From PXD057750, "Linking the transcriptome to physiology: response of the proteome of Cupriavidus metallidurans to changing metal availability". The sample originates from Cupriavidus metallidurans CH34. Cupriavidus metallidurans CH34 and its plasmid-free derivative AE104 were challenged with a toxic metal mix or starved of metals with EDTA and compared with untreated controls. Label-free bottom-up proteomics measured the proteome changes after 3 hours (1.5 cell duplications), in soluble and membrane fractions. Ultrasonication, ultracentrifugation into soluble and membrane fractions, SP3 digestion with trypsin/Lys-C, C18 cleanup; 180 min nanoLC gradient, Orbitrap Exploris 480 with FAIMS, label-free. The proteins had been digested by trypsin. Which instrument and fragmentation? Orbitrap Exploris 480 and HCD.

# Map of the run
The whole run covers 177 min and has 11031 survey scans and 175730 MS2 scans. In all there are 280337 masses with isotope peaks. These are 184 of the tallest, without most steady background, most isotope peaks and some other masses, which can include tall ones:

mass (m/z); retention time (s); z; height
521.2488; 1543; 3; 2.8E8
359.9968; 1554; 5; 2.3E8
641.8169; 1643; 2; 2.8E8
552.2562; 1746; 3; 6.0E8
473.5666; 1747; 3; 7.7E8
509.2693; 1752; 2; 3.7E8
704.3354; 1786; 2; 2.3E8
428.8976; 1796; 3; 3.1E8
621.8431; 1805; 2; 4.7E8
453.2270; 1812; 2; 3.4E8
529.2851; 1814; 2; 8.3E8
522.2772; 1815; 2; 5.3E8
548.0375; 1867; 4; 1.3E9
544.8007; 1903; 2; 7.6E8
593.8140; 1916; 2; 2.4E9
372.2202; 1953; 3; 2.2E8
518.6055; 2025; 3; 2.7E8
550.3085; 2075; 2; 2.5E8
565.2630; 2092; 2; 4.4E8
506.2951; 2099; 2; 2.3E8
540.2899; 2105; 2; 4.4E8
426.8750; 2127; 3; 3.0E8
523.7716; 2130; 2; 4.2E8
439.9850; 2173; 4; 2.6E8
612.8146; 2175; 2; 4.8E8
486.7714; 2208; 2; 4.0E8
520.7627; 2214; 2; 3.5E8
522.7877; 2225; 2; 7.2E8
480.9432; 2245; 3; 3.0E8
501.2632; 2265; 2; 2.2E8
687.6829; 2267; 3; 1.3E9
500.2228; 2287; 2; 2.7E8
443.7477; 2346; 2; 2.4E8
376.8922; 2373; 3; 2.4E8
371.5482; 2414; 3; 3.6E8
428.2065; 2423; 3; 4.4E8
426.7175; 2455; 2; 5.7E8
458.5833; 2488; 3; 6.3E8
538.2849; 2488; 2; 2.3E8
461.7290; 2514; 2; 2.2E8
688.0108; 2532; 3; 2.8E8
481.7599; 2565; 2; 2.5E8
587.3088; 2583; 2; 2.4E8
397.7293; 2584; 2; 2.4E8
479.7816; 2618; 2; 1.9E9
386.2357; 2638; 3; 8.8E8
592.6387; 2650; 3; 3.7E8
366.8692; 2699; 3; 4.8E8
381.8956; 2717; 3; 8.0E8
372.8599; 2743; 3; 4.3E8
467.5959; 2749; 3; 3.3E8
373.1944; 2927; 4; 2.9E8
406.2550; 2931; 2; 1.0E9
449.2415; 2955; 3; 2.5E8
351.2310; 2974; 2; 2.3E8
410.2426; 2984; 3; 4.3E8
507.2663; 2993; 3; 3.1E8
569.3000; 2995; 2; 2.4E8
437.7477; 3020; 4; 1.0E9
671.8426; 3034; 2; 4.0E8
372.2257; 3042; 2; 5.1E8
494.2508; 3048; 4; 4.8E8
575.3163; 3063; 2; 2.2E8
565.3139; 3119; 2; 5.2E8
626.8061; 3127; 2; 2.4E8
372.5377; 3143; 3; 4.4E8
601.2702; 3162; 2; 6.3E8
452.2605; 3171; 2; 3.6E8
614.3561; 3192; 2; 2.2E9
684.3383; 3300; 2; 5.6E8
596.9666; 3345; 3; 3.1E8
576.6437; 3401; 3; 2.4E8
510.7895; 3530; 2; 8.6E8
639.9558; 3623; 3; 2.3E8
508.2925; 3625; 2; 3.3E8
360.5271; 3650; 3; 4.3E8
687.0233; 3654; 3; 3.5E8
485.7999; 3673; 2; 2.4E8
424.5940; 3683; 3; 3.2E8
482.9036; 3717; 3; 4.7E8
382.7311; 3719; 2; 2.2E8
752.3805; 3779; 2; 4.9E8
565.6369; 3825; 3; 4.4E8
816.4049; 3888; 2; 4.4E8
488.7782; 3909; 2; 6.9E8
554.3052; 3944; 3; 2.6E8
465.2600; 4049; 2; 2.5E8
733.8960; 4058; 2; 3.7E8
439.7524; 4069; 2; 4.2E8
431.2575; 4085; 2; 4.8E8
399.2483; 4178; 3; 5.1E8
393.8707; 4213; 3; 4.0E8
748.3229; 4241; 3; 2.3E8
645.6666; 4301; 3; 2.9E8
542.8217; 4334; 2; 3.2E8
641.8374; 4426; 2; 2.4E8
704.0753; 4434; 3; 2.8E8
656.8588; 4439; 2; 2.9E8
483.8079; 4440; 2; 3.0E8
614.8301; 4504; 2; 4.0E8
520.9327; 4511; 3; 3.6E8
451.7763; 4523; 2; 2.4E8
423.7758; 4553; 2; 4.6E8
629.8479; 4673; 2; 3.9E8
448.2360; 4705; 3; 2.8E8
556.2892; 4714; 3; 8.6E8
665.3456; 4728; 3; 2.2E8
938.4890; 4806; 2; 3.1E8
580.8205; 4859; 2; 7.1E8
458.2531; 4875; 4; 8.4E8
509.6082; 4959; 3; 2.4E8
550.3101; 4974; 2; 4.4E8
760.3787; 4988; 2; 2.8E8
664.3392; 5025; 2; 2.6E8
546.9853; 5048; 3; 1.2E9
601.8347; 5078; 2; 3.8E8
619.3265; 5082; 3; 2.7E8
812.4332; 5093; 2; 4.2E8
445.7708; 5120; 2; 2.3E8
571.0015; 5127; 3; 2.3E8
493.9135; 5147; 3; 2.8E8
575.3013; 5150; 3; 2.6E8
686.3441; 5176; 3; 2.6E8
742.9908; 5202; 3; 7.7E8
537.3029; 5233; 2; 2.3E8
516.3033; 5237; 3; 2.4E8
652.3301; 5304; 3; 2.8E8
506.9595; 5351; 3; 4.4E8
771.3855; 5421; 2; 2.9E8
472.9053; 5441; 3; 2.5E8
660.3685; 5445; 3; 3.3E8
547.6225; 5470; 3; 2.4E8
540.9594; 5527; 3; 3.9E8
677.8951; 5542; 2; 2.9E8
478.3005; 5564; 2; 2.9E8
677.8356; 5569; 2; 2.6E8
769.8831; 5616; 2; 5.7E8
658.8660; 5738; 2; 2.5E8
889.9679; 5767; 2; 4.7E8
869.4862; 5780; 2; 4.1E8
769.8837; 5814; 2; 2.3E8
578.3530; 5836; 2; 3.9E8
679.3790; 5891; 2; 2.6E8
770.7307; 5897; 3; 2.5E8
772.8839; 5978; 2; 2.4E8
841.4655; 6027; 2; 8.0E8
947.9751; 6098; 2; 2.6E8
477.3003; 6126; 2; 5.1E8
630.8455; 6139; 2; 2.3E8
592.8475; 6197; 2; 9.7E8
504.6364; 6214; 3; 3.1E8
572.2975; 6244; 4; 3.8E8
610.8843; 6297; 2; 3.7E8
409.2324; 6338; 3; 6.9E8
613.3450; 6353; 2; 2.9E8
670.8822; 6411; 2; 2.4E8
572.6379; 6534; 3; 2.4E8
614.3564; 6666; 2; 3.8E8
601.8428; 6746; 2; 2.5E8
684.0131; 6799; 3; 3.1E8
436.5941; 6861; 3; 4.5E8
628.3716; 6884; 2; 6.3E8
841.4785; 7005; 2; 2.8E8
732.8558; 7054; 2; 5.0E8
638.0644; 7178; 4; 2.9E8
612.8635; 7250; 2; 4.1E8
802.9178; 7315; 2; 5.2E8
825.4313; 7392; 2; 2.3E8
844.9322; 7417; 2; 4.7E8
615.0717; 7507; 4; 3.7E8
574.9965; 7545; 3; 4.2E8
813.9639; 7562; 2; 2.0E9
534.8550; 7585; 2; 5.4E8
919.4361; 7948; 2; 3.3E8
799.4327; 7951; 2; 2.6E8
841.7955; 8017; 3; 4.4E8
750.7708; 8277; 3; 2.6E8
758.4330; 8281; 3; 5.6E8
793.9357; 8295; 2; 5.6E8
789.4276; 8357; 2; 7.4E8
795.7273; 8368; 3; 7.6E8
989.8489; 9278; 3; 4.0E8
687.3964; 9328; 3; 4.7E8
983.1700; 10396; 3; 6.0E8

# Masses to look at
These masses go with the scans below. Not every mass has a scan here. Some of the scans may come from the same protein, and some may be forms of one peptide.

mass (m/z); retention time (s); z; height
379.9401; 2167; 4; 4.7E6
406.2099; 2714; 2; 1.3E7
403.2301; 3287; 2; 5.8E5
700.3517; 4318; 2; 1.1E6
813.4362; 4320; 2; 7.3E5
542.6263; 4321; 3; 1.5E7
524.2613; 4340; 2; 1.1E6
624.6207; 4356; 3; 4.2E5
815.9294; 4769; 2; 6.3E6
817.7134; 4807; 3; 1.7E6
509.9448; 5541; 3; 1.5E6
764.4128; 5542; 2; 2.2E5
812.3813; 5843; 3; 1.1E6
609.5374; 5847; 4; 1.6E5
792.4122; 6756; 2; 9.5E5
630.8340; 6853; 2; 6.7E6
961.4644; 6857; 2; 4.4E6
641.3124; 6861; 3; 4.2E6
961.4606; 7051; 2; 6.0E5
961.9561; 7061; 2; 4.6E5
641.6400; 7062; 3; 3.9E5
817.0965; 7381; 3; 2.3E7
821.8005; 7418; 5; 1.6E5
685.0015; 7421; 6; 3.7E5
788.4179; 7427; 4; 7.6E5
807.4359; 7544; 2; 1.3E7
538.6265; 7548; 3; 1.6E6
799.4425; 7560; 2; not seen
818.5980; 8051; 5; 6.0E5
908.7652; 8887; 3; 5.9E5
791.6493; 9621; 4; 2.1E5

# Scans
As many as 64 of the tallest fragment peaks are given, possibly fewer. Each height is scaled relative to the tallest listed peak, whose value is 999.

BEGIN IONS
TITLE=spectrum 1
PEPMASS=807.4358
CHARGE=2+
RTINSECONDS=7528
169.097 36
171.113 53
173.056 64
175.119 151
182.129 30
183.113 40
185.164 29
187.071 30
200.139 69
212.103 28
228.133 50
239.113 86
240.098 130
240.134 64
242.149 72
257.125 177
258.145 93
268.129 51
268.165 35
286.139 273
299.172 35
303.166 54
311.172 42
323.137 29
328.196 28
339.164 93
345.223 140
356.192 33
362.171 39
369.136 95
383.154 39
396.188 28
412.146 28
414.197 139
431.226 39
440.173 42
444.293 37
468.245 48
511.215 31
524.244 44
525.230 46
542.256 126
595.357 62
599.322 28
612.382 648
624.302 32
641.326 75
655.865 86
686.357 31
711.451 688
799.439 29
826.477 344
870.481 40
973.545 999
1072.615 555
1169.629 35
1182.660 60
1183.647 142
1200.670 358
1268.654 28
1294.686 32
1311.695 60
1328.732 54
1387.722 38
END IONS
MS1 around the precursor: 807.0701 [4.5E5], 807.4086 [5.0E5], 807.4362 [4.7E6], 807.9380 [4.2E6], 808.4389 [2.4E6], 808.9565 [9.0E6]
What each peak is: 973.545 is y9, 711.451 is y7, 612.382 is y6, 1072.615 is y10, 1200.670 is y11, 826.477 is y8, 286.139 is b3, 257.125 is int. QQ, 175.119 is y1, 1183.647 is y11-NH3, 345.223 is y3, 414.197 is b4, 542.256 is b5, 258.145 is a3, 655.865 is y12-H2O²⁺, 641.326 is b6, 242.149 is int. LQ, 200.139 is int. QV-CO, 173.056 is b2, 595.357 is y6-NH3, 1182.660 is y11-H2O, 1311.695 is y12-NH3, 1328.732 is y12, 171.113 is int. GL, 268.129 is b3-H2O, 228.133 is int. QV, 525.230 is b5-NH3, 524.244 is b5-H2O, 362.171 is int. VFD, 444.293 is y4, 169.097 is int. PA, 268.165 is int. VPA, 299.172 is int. GLQ, 356.192 is int. QQV, 624.302 is b6-NH3, 328.196 is y3-NH3, 396.188 is b4-H2O
Best match: DGLQQVFDVPAVGLR
Chance of being right: 0.99

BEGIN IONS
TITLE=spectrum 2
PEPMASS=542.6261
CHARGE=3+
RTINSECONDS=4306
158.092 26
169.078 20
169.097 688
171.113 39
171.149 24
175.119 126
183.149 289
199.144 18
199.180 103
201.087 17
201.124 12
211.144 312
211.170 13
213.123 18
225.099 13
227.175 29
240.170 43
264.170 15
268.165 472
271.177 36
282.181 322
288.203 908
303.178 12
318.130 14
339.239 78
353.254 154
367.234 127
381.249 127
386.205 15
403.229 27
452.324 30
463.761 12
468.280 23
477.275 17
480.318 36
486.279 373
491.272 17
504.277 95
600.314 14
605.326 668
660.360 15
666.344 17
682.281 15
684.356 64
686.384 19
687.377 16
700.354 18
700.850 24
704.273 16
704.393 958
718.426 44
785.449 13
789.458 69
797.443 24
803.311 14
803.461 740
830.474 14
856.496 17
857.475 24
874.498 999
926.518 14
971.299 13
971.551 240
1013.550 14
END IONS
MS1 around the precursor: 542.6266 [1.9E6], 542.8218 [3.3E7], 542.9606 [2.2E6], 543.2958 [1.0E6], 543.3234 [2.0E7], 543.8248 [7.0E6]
What each peak is: 175.119 is y1, 199.180 is a2, 789.458 is y7, 718.426 is y6, 227.175 is b2, 158.092 is y1-NH3, 700.354 is b7, 1013.550 is y9, 600.314 is y11²⁺, 926.518 is y8, 463.761 is y8²⁺, 303.178 is y5²⁺
Best match: LLAEADSHALPYAVR
Chance of being right: 0.90
Probable co-eluting peptide: LPAVVTTDLR (2+, m/z 542.82): 211.144 is b2, 282.181 is b3, 288.203 is y2, 381.249 is b4, 403.229 is y3, 480.318 is b5, 504.277 is y4, 605.326 is y5, 704.393 is y6, 797.443 is b8, 803.461 is y7, 874.498 is y8, 971.551 is y9

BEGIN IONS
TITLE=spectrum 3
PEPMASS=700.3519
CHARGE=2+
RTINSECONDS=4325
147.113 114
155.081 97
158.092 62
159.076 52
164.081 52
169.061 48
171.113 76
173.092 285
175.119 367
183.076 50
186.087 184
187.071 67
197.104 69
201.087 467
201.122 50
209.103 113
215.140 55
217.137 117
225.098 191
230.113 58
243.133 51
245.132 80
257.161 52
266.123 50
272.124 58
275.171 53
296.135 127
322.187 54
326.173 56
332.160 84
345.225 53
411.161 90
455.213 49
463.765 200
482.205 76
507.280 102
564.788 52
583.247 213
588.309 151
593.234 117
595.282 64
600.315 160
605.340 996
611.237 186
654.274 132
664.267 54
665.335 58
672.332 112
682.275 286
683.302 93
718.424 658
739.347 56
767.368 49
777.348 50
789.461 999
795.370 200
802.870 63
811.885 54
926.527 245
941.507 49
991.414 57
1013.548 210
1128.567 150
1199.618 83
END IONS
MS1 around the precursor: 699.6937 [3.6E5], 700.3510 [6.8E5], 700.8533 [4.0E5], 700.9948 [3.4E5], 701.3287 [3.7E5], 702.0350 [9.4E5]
Compared with scan 2, the neutral mass is about 226.17 Da lighter. Recurring here: scan 2's y1, y6, y7, y8, y8²⁺, y9 and y11²⁺.
What each peak is: 789.461 is y7, 605.340 is y5, 718.424 is y6, 201.087 is b2, 175.119 is y1, 682.275 is b7, 173.092 is a2, 926.527 is y8, 583.247 is a6, 1013.548 is y9, 795.370 is b8, 463.765 is y8²⁺, 225.098 is int. SH, 611.237 is b6, 600.315 is y11²⁺, 588.309 is y5-NH3, 1128.567 is y10, 296.135 is int. SHA, 593.234 is b6-H2O, 209.103 is int. HA, 507.280 is y9²⁺, 411.161 is int. ADSH, 332.160 is int. PYA, 1199.618 is y11, 171.113 is int. AV, 197.104 is int. SH-CO, 187.071 is int. AD, 158.092 is y1-NH3, 272.124 is b3, 664.267 is b7-H2O, 322.187 is int. HAL, 345.225 is y3, 159.076 is int. AD-CO, 564.788 is y10²⁺, 257.161 is y2-NH3, 183.076 is b2-H2O, 777.348 is b8-H2O, 767.368 is a8
Best match: AEADSHALPYAVR
Chance of being right: 0.99

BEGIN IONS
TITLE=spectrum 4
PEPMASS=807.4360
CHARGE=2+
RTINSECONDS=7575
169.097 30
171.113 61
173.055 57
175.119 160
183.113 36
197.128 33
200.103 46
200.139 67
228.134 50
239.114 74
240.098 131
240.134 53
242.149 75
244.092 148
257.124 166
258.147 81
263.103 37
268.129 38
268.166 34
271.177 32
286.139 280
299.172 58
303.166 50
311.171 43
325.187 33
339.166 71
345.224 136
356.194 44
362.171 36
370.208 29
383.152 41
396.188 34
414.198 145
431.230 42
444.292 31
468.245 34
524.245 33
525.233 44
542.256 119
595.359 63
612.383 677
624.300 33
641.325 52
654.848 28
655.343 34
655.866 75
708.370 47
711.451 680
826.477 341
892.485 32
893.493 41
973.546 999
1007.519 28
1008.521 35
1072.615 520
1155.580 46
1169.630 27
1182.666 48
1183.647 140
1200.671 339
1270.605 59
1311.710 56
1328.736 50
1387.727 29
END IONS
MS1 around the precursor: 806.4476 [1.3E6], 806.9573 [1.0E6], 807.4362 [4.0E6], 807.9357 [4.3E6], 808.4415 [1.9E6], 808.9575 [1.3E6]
The same precursor as scan 1. Recurring here: scan 1's y4, y6, y7, y8, y9, y10, y11 and y12.
What each peak is: 973.546 is y9, 711.451 is y7, 612.383 is y6, 1072.615 is y10, 826.477 is y8, 1200.671 is y11, 286.139 is b3, 257.124 is int. QQ, 175.119 is y1, 414.198 is b4, 1183.647 is y11-NH3, 345.224 is y3, 542.256 is b5, 258.147 is a3, 242.149 is int. LQ, 655.866 is y12-H2O²⁺, 200.139 is int. QV-CO, 595.359 is y6-NH3, 171.113 is int. GL, 299.172 is int. GLQ, 173.055 is b2, 1311.710 is y12-NH3, 641.325 is b6, 228.134 is int. QV, 1328.736 is y12, 1182.666 is y11-H2O, 525.233 is b5-NH3, 356.194 is int. QQV, 268.129 is b3-H2O, 263.103 is int. FD, 362.171 is int. VFD, 268.166 is int. VPA, 396.188 is b4-H2O, 197.128 is int. VP, 325.187 is int. PAVG, 524.245 is b5-H2O, 624.300 is b6-NH3, 271.177 is y2-NH3, 444.292 is y4, 169.097 is int. PA, 370.208 is int. LQQ
Best match: DGLQQVFDVPAVGLR
Chance of being right: 0.99

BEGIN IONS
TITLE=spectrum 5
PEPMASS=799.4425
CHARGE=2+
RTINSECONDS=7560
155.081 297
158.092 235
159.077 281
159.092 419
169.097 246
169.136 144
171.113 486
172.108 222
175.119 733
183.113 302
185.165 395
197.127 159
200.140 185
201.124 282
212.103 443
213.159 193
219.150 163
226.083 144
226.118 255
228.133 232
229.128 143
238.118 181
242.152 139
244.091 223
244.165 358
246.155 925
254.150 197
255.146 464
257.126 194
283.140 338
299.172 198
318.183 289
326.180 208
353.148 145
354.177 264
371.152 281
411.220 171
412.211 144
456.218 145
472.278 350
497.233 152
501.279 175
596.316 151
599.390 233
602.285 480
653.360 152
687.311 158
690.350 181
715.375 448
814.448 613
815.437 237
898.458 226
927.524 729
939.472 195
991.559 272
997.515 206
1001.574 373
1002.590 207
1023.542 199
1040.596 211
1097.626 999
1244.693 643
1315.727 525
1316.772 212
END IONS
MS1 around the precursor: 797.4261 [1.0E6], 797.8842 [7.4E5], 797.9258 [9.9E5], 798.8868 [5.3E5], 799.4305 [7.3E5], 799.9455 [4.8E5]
What each peak is: 1097.626 is y11, 246.155 is y2, 175.119 is y1, 927.524 is y9, 1244.693 is y12, 814.448 is y8, 1315.727 is y13, 171.113 is int. GL, 602.285 is y6, 255.146 is a4, 715.375 is y7, 212.103 is b3, 185.165 is int. LV-CO, 283.140 is b4, 155.081 is b2, 318.183 is int. FGL, 354.177 is b5, 226.118 is int. PGA, 158.092 is y1-NH3, 1040.596 is y10, 326.180 is a5, 213.159 is int. LV, 229.128 is y2-NH3
Best match: GPGAAFGLLVLGSPDAR
Chance of being right: 0.90

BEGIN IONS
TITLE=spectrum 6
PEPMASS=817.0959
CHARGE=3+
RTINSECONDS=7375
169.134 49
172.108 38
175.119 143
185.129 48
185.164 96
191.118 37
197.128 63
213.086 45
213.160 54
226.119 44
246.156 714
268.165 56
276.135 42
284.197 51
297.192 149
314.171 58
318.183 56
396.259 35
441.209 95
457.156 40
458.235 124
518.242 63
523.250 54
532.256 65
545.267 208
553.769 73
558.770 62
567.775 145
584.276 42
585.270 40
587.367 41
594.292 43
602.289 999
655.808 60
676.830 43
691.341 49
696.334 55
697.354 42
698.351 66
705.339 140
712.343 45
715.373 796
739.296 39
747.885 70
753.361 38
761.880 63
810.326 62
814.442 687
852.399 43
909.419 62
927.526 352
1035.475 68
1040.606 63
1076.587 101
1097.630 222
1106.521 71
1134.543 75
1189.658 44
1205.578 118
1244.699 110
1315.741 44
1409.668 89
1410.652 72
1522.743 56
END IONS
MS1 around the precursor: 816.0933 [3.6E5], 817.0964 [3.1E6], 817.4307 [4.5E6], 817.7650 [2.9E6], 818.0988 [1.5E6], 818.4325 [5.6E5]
Against scan 5, the neutral mass is about 851.40 Da heavier. Shared peaks include scan 5's y6, y7, y8, y9, y10, y11, y12 and y13. Moved by the same mass: that scan's b4 to 1134.543 (b12 here), b5 to 1205.578 (b13 here).
What each peak is: 602.289 is y6, 715.373 is y7, 246.156 is y2, 814.442 is y8, 927.526 is y9, 1097.630 is y11, 545.267 is y5, 297.192 is int. PAK, 567.775 is b12²⁺, 175.119 is y1, 705.339 is b15²⁺, 458.235 is y4, 1205.578 is b13, 1244.699 is y12, 185.164 is int. LV-CO, 441.209 is y4-NH3, 1409.668 is b15, 1134.543 is b12, 698.351 is y7-NH3, 532.256 is b11²⁺, 1040.606 is y10, 197.128 is b2, 761.880 is b16²⁺, 558.770 is b12-H2O²⁺, 268.165 is b3, 1522.743 is b16, 318.183 is int. FGL, 696.334 is b15-H2O²⁺, 213.160 is int. LV, 523.250 is b11-H2O²⁺, 284.197 is int. GLL, 169.134 is a2, 213.086 is int. PD, 1315.741 is y13, 226.119 is int. PGA, 676.830 is b14²⁺, 594.292 is b13-H2O²⁺, 584.276 is y6-H2O, 276.135 is int. AFG, 457.156 is int. PDED, 753.361 is b16-NH3²⁺, 396.259 is b4
Best match: VPAKPDEDGPGAAFGLLVLGSPDAR
Chance of being right: 0.99

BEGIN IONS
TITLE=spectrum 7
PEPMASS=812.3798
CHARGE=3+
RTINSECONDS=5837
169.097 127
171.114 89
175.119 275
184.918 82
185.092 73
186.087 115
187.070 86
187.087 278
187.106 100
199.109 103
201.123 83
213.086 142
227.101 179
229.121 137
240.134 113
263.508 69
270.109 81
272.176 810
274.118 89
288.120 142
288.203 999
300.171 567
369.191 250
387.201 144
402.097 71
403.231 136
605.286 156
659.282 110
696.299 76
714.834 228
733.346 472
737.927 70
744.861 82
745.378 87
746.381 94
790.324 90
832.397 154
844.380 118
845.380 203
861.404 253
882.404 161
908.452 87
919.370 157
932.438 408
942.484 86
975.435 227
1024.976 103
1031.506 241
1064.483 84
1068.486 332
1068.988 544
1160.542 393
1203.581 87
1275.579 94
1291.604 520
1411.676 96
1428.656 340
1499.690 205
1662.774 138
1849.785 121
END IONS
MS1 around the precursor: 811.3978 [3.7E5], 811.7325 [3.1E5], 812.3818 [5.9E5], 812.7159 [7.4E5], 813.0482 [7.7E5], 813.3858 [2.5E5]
What each peak is: 288.203 is y2, 272.176 is a2, 300.171 is b2, 1068.988 is y20²⁺+i, 1291.604 is y12, 733.346 is y7, 932.438 is y9, 1160.542 is y11, 1428.656 is y13, 1068.486 is y20²⁺, 175.119 is y1, 861.404 is y8, 369.191 is b3-H2O, 1031.506 is y10, 714.834 is y13²⁺, 975.435 is y18²⁺, 1499.690 is y14, 882.404 is y16²⁺, 605.286 is y5, 387.201 is b3, 288.120 is int. GET, 1662.774 is y15, 403.231 is y3, 169.097 is int. SV-H2O, 844.380 is y8-NH3, 186.087 is int. QG, 1024.976 is y19²⁺, 187.106 is int. SV, 1275.579 is b11, 171.114 is int. VA, 274.118 is int. WS, 187.070 is int. GE, 270.109 is int. GET-H2O
Best match: LWSVGETYAHMEVAQGASDDLR
Chance of being right: 0.99

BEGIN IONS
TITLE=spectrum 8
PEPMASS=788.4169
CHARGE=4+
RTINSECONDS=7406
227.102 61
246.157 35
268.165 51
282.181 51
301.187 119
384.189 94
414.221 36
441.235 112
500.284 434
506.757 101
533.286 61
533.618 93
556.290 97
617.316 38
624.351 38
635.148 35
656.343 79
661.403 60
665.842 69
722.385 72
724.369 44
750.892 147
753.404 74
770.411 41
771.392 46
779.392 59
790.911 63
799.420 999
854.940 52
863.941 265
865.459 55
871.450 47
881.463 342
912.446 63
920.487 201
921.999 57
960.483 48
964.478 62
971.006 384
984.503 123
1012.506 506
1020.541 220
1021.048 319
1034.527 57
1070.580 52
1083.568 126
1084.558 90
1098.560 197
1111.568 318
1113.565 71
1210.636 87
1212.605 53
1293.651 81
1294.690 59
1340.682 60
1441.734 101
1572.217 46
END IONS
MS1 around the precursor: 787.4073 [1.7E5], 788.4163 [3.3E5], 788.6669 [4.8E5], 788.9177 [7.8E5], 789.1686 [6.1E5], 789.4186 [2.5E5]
What each peak is: 799.420 is y14²⁺, 1012.506 is b9, 500.284 is y4, 971.006 is y17²⁺, 881.463 is b8, 1021.048 is y18²⁺+i, 1111.568 is b10, 863.941 is y15²⁺, 1020.541 is y18²⁺, 920.487 is y16²⁺, 750.892 is y13²⁺, 984.503 is a9, 441.235 is b8²⁺, 506.757 is b9²⁺, 556.290 is b10²⁺, 384.189 is y3-NH3, 533.618 is y14³⁺+i, 1210.636 is b11, 656.343 is b12²⁺, 753.404 is b6, 722.385 is y12²⁺, 665.842 is y11²⁺, 790.911 is y14-NH3²⁺, 912.446 is y8, 227.102 is int. EP, 533.286 is y14³⁺, 854.940 is y15-H2O²⁺, 268.165 is int. PGI, 624.351 is b5, 414.221 is b3
Best match: AWRPLEAGMVVTIEPGIYVRPAEDVPER
Chance of being right: 0.99

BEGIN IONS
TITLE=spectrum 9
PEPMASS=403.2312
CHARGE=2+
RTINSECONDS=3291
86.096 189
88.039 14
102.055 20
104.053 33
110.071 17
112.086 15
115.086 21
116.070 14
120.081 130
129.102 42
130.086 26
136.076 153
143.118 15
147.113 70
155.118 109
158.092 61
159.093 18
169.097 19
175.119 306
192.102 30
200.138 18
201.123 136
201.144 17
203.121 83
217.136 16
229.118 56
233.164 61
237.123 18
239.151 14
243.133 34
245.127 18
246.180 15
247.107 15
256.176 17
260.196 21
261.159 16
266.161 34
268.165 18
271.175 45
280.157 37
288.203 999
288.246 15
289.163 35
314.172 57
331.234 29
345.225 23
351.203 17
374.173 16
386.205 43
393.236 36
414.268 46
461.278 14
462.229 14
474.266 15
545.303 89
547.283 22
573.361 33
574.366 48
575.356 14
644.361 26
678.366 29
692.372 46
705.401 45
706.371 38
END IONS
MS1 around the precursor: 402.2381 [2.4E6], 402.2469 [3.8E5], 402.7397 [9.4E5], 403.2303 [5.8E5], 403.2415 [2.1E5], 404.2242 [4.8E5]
What each peak is: 288.203 is y2, 175.119 is y1, 86.096 is imm L/I, 120.081 is imm F, 545.303 is y5, 233.164 is a2, 158.092 is y1-NH3, 692.372 is y6, 271.175 is y2-NH3, 345.225 is y3, 102.055 is imm E, 261.159 is b2, 112.086 is imm R-NH3, 474.266 is y4
Best match: LFAEGLR
Chance of being right: 0.99

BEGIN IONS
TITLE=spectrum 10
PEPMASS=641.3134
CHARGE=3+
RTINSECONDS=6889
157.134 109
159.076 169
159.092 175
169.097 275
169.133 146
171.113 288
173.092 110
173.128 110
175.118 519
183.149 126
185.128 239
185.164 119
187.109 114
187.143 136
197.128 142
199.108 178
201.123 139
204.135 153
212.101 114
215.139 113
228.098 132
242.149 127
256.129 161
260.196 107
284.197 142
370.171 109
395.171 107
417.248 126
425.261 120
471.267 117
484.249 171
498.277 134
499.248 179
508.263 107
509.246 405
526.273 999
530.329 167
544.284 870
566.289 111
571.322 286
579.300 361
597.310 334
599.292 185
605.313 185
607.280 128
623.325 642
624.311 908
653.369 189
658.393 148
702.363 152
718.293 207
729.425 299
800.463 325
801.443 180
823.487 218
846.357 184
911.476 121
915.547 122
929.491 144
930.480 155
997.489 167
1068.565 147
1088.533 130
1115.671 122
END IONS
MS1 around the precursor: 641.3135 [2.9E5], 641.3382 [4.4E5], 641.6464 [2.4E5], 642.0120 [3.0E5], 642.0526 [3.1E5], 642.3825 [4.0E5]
What each peak is: 175.118 is y1, 800.463 is y7, 729.425 is y6, 169.097 is b2, 718.293 is b7, 846.357 is b9, 530.329 is y4, 658.393 is y5, 929.491 is y8, 417.248 is y3
Best match: APFC[Carbamidomethyl]GANAGFEAAQLLER
Chance of being right: 0.99

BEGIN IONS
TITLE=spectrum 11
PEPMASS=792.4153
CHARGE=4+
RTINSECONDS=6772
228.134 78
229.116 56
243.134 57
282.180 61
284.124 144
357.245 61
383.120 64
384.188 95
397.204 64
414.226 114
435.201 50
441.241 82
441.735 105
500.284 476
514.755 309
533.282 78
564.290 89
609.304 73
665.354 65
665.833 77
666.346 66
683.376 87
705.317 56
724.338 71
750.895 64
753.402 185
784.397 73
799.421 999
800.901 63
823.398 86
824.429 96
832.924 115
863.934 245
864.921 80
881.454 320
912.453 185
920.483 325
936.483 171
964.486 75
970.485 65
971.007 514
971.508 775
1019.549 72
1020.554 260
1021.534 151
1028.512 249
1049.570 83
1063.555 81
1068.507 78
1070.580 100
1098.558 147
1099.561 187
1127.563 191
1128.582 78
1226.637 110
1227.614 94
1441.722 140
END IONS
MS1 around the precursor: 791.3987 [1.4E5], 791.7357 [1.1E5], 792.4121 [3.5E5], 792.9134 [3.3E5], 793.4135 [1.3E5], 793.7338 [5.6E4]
Against scan 8, this peptide measures about 15.99 Da heavier. Shared peaks include that scan's y11²⁺, y13²⁺, y14²⁺, y14³⁺, y15²⁺, y16²⁺, y17²⁺ and y18²⁺. Shifted by that mass, divided by the ion's charge: scan 8's b9 to 1028.512, b9²⁺ to 514.755, b10 to 1127.563, b10²⁺ to 564.290, b11 to 1226.637.
What each peak is: 799.421 is y14²⁺, 971.508 is y17²⁺+i, 971.007 is y17²⁺, 500.284 is y4, 920.483 is y16²⁺, 881.454 is b8, 514.755 is b9²⁺, 1020.554 is y18²⁺, 1028.512 is b9, 863.934 is y15²⁺, 1127.563 is b10, 912.453 is y8, 753.402 is b6, 284.124 is int. EPG, 414.226 is b3, 1226.637 is b11, 824.429 is b7, 384.188 is y3-NH3, 564.290 is b10²⁺, 441.241 is b8²⁺, 533.282 is y14³⁺, 665.833 is y11²⁺, 750.895 is y13²⁺, 397.204 is b3-NH3, 243.134 is int. LE
Best match: AWRPLEAGM[Oxidation]VVTIEPGIYVRPAEDVPER
Chance of being right: 0.99

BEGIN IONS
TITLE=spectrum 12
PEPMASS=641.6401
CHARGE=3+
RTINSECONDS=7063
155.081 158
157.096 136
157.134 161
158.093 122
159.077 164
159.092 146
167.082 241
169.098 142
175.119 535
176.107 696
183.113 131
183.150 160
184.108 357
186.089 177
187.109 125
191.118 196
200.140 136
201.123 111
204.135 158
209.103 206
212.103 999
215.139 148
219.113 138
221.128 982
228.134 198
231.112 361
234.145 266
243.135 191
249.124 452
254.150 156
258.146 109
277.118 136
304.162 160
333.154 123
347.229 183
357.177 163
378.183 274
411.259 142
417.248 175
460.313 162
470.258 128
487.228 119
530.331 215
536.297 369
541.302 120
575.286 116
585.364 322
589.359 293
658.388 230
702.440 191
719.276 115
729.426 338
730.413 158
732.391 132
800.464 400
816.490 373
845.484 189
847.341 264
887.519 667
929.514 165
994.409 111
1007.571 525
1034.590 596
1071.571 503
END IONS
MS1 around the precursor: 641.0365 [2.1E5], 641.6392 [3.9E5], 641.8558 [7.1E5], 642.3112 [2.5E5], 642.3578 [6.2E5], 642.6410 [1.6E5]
Relative to scan 10, the neutral mass is about 0.98 Da heavier. Shared peaks include scan 10's b2, y1, y3, y4, y5, y6 and y7. Moved by the same mass: scan 10's b7 to 719.276, b9 to 847.341.
What each peak is: 175.119 is y1, 800.464 is y7, 729.426 is y6, 847.341 is b9, 658.388 is y5, 530.331 is y4, 417.248 is y3, 929.514 is y8, 304.162 is y2, 169.098 is b2, 158.093 is y1-NH3, 719.276 is b7, 994.409 is b10
Best match: APFC[Carbamidomethyl]GAN[Deamidated]AGFEAAQLLER
Chance of being right: 0.95

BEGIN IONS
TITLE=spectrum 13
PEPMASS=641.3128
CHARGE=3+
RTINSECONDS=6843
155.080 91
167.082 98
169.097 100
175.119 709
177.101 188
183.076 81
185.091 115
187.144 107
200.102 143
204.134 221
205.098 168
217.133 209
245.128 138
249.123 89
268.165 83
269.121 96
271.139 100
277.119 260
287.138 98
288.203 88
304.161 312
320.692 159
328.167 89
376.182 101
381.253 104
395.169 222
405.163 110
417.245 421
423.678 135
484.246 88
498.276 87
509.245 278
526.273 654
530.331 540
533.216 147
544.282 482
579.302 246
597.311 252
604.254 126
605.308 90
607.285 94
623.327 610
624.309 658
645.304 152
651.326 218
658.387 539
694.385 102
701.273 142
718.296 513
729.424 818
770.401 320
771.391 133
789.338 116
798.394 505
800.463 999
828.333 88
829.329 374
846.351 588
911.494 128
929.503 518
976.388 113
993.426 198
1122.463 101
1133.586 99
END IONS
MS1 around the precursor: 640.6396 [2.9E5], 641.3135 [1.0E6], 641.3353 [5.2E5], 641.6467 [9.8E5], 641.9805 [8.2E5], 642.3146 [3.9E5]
The same precursor as scan 10. Shared peaks include that scan's b9, y1, y3, y4, y5, y6, y7 and y8.
What each peak is: 800.463 is y7, 729.424 is y6, 175.119 is y1, 846.351 is b9, 530.331 is y4, 658.387 is y5, 929.503 is y8, 718.296 is b7, 417.245 is y3, 829.329 is b9-NH3, 304.161 is y2, 277.119 is int. FE, 651.326 is y12-NH3²⁺, 217.133 is int. PF-CO, 993.426 is b10, 177.101 is int. GF-CO, 205.098 is int. GF, 320.692 is y5-H2O²⁺, 533.216 is b5, 200.102 is int. AQ, 701.273 is b7-NH3, 245.128 is int. PF, 911.494 is y8-H2O, 604.254 is b6, 789.338 is b8, 976.388 is b10-NH3, 1122.463 is b11, 169.097 is b2, 271.139 is int. AAQ, 1133.586 is y10, 249.123 is int. FE-CO
Best match: APFC[Carbamidomethyl]GANAGFEAAQLLER
Chance of being right: 0.95

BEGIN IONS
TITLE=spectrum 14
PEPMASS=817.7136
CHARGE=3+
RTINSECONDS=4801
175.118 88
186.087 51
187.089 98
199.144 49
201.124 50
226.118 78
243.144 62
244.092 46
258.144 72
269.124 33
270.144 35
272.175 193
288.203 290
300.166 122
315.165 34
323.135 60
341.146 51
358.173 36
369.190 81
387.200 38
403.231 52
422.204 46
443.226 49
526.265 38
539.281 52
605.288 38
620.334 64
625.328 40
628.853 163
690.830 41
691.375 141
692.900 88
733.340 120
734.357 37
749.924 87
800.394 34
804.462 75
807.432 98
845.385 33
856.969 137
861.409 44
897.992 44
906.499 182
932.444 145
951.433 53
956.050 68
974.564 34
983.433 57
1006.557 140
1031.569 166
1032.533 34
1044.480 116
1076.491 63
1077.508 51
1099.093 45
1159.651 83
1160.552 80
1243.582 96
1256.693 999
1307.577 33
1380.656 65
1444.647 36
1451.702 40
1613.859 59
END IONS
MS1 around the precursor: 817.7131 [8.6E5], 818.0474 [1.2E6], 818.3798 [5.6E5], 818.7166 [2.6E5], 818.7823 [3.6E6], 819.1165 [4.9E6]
Against scan 7, this peptide measures about 16.00 Da heavier. The peaks in common include scan 7's y1, y2, y3, y5, y7, y8, y9 and y11. Moved by the same mass, divided by the ion's charge: that scan's y12 to 1307.577, y13 to 1444.647, y18²⁺ to 983.433, y20²⁺ to 1076.491.
What each peak is: 288.203 is y2, 272.175 is a2, 932.444 is y9, 300.166 is b2, 733.340 is y7, 1044.480 is y20-CH4SO²⁺, 1243.582 is y12-CH4SO, 175.118 is y1, 369.190 is b3-H2O, 1160.552 is y11, 1380.656 is y13-CH4SO, 1076.491 is y20²⁺, 983.433 is y18²⁺, 951.433 is y18-CH4SO²⁺, 403.231 is y3, 422.204 is y8-H2O²⁺, 861.409 is y8, 387.200 is b3, 605.288 is y5, 358.173 is y7-H2O²⁺, 1444.647 is y13, 1307.577 is y12
Best match: LWSVGETYAHM[Oxidation]EVAQGASDDLR
Chance of being right: 0.99

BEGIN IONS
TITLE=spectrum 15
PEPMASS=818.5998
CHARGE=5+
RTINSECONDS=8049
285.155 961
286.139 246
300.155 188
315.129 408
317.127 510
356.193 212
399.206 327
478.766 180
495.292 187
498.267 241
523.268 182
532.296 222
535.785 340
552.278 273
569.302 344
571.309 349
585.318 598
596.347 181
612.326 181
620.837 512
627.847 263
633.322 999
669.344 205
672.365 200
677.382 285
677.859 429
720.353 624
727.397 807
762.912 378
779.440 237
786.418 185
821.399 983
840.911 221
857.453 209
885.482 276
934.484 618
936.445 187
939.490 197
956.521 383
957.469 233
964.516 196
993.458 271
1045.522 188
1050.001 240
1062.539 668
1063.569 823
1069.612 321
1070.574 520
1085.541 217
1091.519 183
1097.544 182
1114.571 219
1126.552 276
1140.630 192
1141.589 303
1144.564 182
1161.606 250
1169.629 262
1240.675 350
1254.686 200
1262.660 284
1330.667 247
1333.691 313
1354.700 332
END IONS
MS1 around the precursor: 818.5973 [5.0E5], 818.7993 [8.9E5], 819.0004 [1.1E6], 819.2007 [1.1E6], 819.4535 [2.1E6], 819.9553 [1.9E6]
What each peak is: 633.322 is y5, 821.399 is y7, 1062.539 is y9, 720.353 is y6, 934.484 is y8, 317.127 is b3, 315.129 is int. AQD, 399.206 is y3, 1333.691 is y12, 1262.660 is y11, 1161.606 is y10, 1330.667 is y23²⁺, 286.139 is int. DVA, 1045.522 is y9-NH3, 1144.564 is y20²⁺, 523.268 is y9-NH3²⁺
Best match: MNAQDVAAYLQSHPQFFEDHAELLATVQLTSPHSHR
Chance of being right: 0.90

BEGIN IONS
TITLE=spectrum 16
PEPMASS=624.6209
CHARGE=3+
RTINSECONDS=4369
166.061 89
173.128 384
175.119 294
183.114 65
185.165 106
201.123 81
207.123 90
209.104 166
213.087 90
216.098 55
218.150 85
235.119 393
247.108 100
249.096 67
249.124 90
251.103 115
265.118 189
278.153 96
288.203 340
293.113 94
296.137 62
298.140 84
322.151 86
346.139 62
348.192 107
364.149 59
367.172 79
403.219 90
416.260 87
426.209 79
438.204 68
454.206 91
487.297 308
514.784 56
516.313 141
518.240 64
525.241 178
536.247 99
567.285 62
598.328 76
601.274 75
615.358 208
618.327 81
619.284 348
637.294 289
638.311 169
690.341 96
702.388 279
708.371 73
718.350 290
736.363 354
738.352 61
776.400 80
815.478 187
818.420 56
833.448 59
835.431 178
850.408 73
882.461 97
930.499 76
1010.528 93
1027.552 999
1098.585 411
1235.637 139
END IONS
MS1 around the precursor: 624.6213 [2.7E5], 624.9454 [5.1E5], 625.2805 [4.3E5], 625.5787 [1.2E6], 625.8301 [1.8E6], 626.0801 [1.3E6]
What each peak is: 175.119 is y1, 536.247 is y9-H2O²⁺, 438.204 is y7²⁺, 296.137 is b3, 738.352 is y6
Best match: TGHWLGMDVHDVGEYR
Chance of being right: 0.90

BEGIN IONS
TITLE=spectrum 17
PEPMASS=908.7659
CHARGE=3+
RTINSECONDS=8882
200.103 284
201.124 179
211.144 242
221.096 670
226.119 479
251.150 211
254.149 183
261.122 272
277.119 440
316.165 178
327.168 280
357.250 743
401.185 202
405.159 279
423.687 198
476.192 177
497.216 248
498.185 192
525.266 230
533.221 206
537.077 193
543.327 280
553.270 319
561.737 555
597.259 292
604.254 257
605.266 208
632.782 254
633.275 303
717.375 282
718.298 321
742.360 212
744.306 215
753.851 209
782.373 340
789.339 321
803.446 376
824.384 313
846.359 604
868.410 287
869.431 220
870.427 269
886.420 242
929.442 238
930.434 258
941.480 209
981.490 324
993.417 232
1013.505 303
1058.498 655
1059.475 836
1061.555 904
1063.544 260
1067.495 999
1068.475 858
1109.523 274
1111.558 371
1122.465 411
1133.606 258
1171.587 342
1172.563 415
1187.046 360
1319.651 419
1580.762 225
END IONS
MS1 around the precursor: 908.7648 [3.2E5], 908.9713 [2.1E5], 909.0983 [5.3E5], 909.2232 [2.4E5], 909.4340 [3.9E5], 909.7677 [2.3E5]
Against scan 13, the neutral mass is about 802.36 Da heavier. Shared peaks include scan 13's b5, b6, b7, b8, b9, b10 and b11.
What each peak is: 1067.495 is b20²⁺, 221.096 is y2, 1058.498 is b20-H2O²⁺, 846.359 is b9, 1122.465 is b11, 1187.046 is b23-H2O²⁺, 789.339 is b8, 718.298 is b7, 405.159 is int. PFC[Carbamidomethyl], 604.254 is b6, 993.417 is b10, 533.221 is b5, 316.165 is b3, 476.192 is b4
Best match: APFC[Carbamidomethyl]GANAGFEAAQLLERDDVASLAM
Chance of being right: 0.80
Could also be: PAFC[Carbamidomethyl]GANAGFEAAQLLERDDVASLAM 0.10
The peaks leave doubt about the order of one residue pair.

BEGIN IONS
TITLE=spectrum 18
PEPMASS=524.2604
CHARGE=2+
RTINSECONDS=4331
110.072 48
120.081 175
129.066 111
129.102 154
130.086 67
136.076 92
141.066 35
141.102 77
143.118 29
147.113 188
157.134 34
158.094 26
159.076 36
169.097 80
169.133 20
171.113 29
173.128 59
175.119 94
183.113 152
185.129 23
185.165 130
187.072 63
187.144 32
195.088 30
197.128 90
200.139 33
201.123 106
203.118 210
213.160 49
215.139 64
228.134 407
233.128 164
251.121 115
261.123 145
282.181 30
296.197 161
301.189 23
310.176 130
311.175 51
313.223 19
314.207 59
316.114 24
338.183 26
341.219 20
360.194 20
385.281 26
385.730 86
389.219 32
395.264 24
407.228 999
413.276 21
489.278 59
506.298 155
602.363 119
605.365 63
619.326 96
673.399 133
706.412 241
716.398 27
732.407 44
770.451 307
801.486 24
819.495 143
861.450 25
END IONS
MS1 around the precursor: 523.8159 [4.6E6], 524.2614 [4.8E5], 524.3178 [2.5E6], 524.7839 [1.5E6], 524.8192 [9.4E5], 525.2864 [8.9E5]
What each peak is: 619.326 is y5, 175.119 is y1, 187.072 is b2, 732.407 is y6, 159.076 is a2, 158.094 is y1-NH3, 861.450 is y7, 316.114 is b3
Best match: ADEIEALMR
Chance of being right: 0.65
Could also be: other 0.35
Probable co-eluting peptide: GAVLTVVPYK (2+, m/z 523.82): 129.066 is b2, 147.113 is y1, 228.134 is b3, 310.176 is y2, 341.219 is b4, 407.228 is y3, 506.298 is y4, 605.365 is y5, 706.412 is y6, 819.495 is y7

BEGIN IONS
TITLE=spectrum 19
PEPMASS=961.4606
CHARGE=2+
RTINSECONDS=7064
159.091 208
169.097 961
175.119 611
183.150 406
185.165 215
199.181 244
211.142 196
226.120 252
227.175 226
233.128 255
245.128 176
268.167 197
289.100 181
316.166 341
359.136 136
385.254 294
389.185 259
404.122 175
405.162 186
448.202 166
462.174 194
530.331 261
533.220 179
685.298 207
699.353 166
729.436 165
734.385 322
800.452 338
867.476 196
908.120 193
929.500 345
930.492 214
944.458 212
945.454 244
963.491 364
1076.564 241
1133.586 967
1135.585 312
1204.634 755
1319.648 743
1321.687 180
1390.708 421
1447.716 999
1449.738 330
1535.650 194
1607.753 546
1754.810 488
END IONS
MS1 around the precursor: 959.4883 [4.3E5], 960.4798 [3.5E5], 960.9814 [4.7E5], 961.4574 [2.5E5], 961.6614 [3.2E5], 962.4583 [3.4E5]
Same neutral mass as scan 13, in a different charge state, but 4 min later. The peaks in common include that scan's b2, b5, y1, y4, y6, y7, y8 and y10.
What each peak is: 1133.586 is y10, 169.097 is b2, 1204.634 is y11, 175.119 is y1, 929.500 is y8, 316.166 is b3, 800.452 is y7, 530.331 is y4, 1076.564 is y9, 405.162 is int. PFC[Carbamidomethyl], 289.100 is int. C[Carbamidomethyl]GA, 533.220 is b5, 729.436 is y6
Best match: APFC[Carbamidomethyl]GANAGFEAAQLLER
Chance of being right: 0.99

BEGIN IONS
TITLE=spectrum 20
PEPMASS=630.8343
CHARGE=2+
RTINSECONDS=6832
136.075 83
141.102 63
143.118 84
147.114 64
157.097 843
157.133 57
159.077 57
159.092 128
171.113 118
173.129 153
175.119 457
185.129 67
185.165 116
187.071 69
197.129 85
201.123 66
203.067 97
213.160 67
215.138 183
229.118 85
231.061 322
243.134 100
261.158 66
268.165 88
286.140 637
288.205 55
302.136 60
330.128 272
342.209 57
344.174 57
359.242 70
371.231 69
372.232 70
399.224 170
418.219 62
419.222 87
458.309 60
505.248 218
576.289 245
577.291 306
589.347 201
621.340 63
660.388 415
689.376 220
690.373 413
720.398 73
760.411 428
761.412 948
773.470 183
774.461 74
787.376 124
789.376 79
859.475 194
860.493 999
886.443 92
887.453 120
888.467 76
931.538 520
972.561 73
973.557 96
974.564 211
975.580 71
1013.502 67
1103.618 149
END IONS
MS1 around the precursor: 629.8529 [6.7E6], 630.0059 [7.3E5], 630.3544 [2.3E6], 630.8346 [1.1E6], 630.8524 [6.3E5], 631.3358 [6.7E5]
What each peak is: 860.493 is y8, 286.140 is int. DVA, 931.538 is y9, 175.119 is y1, 660.388 is y6, 231.061 is b2, 330.128 is b3, 589.347 is y5, 773.470 is y7, 203.067 is a2, 359.242 is y3, 371.231 is int. VASL, 458.309 is y4, 302.136 is a3, 342.209 is y3-NH3, 288.205 is y2
Best match: DDVASLAMVALR
Chance of being right: 0.99

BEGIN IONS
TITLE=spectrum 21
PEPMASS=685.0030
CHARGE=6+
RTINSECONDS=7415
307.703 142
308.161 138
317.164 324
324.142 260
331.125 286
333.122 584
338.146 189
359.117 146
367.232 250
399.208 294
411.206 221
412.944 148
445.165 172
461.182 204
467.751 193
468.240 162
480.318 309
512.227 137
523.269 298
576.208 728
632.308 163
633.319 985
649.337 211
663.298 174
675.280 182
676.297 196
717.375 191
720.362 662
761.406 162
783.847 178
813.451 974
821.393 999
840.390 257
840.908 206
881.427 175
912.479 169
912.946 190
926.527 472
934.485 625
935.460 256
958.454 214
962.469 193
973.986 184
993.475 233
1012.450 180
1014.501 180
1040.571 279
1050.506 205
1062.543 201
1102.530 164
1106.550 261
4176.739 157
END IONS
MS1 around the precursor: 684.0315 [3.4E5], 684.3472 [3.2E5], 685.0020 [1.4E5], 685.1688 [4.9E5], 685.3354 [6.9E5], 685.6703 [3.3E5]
Against scan 15, this peptide measures about 16.01 Da heavier. Recurring here: that scan's y3, y5, y6, y7, y8 and y9.
What each peak is: 821.393 is y7, 633.319 is y5, 576.208 is b5, 720.362 is y6, 934.485 is y8, 333.122 is b3, 317.164 is y5²⁺, 523.269 is y9-NH3²⁺, 399.208 is y3, 411.206 is y7²⁺, 461.182 is b4, 1062.543 is y9, 467.751 is y8²⁺, 338.146 is int. HAE, 675.280 is b6, 308.161 is y5-H2O²⁺
Best match: M[Oxidation]NAQDVAAYLQSHPQFFEDHAELLATVQLTSPHSHR
Chance of being right: 0.90

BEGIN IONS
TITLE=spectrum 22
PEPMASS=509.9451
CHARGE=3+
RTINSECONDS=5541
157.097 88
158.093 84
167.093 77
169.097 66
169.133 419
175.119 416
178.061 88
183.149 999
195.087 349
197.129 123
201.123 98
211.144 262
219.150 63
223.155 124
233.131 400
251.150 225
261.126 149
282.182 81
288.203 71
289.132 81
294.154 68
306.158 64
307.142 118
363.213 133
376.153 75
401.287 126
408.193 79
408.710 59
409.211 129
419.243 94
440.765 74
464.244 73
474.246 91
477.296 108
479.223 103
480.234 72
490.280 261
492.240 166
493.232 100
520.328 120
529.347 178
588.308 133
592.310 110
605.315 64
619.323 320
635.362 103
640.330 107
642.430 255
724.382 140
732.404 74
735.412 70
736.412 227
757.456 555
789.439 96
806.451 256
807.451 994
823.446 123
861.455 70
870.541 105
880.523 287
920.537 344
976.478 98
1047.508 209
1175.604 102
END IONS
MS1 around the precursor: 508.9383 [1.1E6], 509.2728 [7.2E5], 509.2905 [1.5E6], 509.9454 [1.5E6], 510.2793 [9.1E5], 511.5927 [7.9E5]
What each peak is: 175.119 is y1, 619.323 is y5, 490.280 is y4, 1047.508 is y9, 588.308 is y10²⁺, 1175.604 is y10, 976.478 is y8, 419.243 is y3, 157.097 is b2, 158.093 is y1-NH3, 289.132 is y2-NH3, 732.404 is y6, 480.234 is y8-NH3²⁺, 861.455 is y7, 306.158 is y2
Best match: GVPVKADEIEALMR
Chance of being right: 0.99
Probable co-eluting peptide: M[Oxidation]LDIQLLR (2+, m/z 509.29): 261.126 is b2, 288.203 is y2, 376.153 is b3, 401.287 is y3, 529.347 is y4, 642.430 is y5, 757.456 is y6, 870.541 is y7

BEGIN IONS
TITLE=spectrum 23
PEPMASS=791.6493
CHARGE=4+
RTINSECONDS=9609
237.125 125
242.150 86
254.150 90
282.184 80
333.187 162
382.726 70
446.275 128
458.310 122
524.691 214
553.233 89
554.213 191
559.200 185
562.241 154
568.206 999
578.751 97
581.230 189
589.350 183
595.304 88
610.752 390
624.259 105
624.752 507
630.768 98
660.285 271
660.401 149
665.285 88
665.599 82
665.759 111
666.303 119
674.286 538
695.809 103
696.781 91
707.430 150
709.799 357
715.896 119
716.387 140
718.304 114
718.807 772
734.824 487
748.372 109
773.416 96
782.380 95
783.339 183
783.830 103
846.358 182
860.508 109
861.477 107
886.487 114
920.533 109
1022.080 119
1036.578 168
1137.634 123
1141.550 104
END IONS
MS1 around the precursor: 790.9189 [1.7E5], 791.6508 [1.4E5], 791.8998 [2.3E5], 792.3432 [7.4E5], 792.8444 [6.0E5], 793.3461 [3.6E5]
Against scan 20, the neutral mass is about 1902.91 Da heavier. Shared peaks include that scan's y4, y5 and y8.
What each peak is: 589.350 is y5, 846.358 is b9, 458.310 is y4, 718.304 is b7, 886.487 is y16²⁺, 860.508 is y8, 773.416 is y14²⁺
Best match: APFC[Carbamidomethyl]GANAGFEAAQLLERDDVASLAMVALR
Chance of being right: 0.60
Could also be: other 0.40

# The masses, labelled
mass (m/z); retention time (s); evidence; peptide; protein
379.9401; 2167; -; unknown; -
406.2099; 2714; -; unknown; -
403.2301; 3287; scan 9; LFAEGLR; DUF484 family protein (Q1LSD4)
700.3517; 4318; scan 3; AEADSHALPYAVR; DUF484 family protein (Q1LSD4)
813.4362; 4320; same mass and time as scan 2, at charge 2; LLAEADSHALPYAVR; DUF484 family protein (Q1LSD4)
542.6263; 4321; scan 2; LLAEADSHALPYAVR; DUF484 family protein (Q1LSD4)
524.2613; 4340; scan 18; ADEIEALMR (uncertain); pepP, if the peptide is right
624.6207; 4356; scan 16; TGHWLGMDVHDVGEYR; pepP
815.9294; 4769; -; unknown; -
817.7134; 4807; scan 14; LWSVGETYAHM[Oxidation]EVAQGASDDLR; DUF484 family protein (Q1LSD4)
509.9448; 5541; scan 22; GVPVKADEIEALMR; pepP
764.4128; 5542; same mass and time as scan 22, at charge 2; GVPVKADEIEALMR; pepP
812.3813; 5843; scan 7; LWSVGETYAHMEVAQGASDDLR; DUF484 family protein (Q1LSD4)
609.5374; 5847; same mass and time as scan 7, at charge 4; LWSVGETYAHMEVAQGASDDLR; DUF484 family protein (Q1LSD4)
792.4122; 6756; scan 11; AWRPLEAGM[Oxidation]VVTIEPGIYVRPAEDVPER; pepP
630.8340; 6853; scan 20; DDVASLAMVALR; DUF484 family protein (Q1LSD4)
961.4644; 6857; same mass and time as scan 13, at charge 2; APFC[Carbamidomethyl]GANAGFEAAQLLER; DUF484 family protein (Q1LSD4)
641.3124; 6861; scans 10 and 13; APFC[Carbamidomethyl]GANAGFEAAQLLER; DUF484 family protein (Q1LSD4)
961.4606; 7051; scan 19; APFC[Carbamidomethyl]GANAGFEAAQLLER; DUF484 family protein (Q1LSD4)
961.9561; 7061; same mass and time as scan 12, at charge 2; APFC[Carbamidomethyl]GAN[Deamidated]AGFEAAQLLER; DUF484 family protein (Q1LSD4)
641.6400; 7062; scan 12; APFC[Carbamidomethyl]GAN[Deamidated]AGFEAAQLLER; DUF484 family protein (Q1LSD4)
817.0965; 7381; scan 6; VPAKPDEDGPGAAFGLLVLGSPDAR; DUF484 family protein (Q1LSD4)
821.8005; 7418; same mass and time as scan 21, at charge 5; M[Oxidation]NAQDVAAYLQSHPQFFEDHAELLATVQLTSPHSHR; DUF484 family protein (Q1LSD4)
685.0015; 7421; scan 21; M[Oxidation]NAQDVAAYLQSHPQFFEDHAELLATVQLTSPHSHR; DUF484 family protein (Q1LSD4)
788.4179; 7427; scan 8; AWRPLEAGMVVTIEPGIYVRPAEDVPER; pepP
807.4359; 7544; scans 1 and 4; DGLQQVFDVPAVGLR; DUF484 family protein (Q1LSD4)
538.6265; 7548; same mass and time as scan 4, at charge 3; DGLQQVFDVPAVGLR; DUF484 family protein (Q1LSD4)
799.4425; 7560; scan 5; GPGAAFGLLVLGSPDAR; DUF484 family protein (Q1LSD4)
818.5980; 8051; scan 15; MNAQDVAAYLQSHPQFFEDHAELLATVQLTSPHSHR; DUF484 family protein (Q1LSD4)
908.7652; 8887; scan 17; APFC[Carbamidomethyl]GANAGFEAAQLLERDDVASLAM (uncertain); DUF484 family protein (Q1LSD4), if the peptide is right
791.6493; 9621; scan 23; APFC[Carbamidomethyl]GANAGFEAAQLLERDDVASLAMVALR (uncertain); DUF484 family protein (Q1LSD4), if the peptide is right

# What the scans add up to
- Scans 1, 2, 3, 4, 5, 6, 7, 9, 10, 12, 13, 14, 15, 19, 20 and 21: 10 peptides of DUF484 family protein (Rmet_0056, Q1LSD4). These scans cover residues 1-36 and 83-196 of its 223 residues. Scans 17 and 23 may belong here too.
- Scans 8, 11, 16 and 22: 3 peptides of Xaa-Pro aminopeptidase (pepP, Q1LRA8). These scans cover residues 364-379, 393-420 and 445-458 of its 465 residues. Scan 18 may belong here too.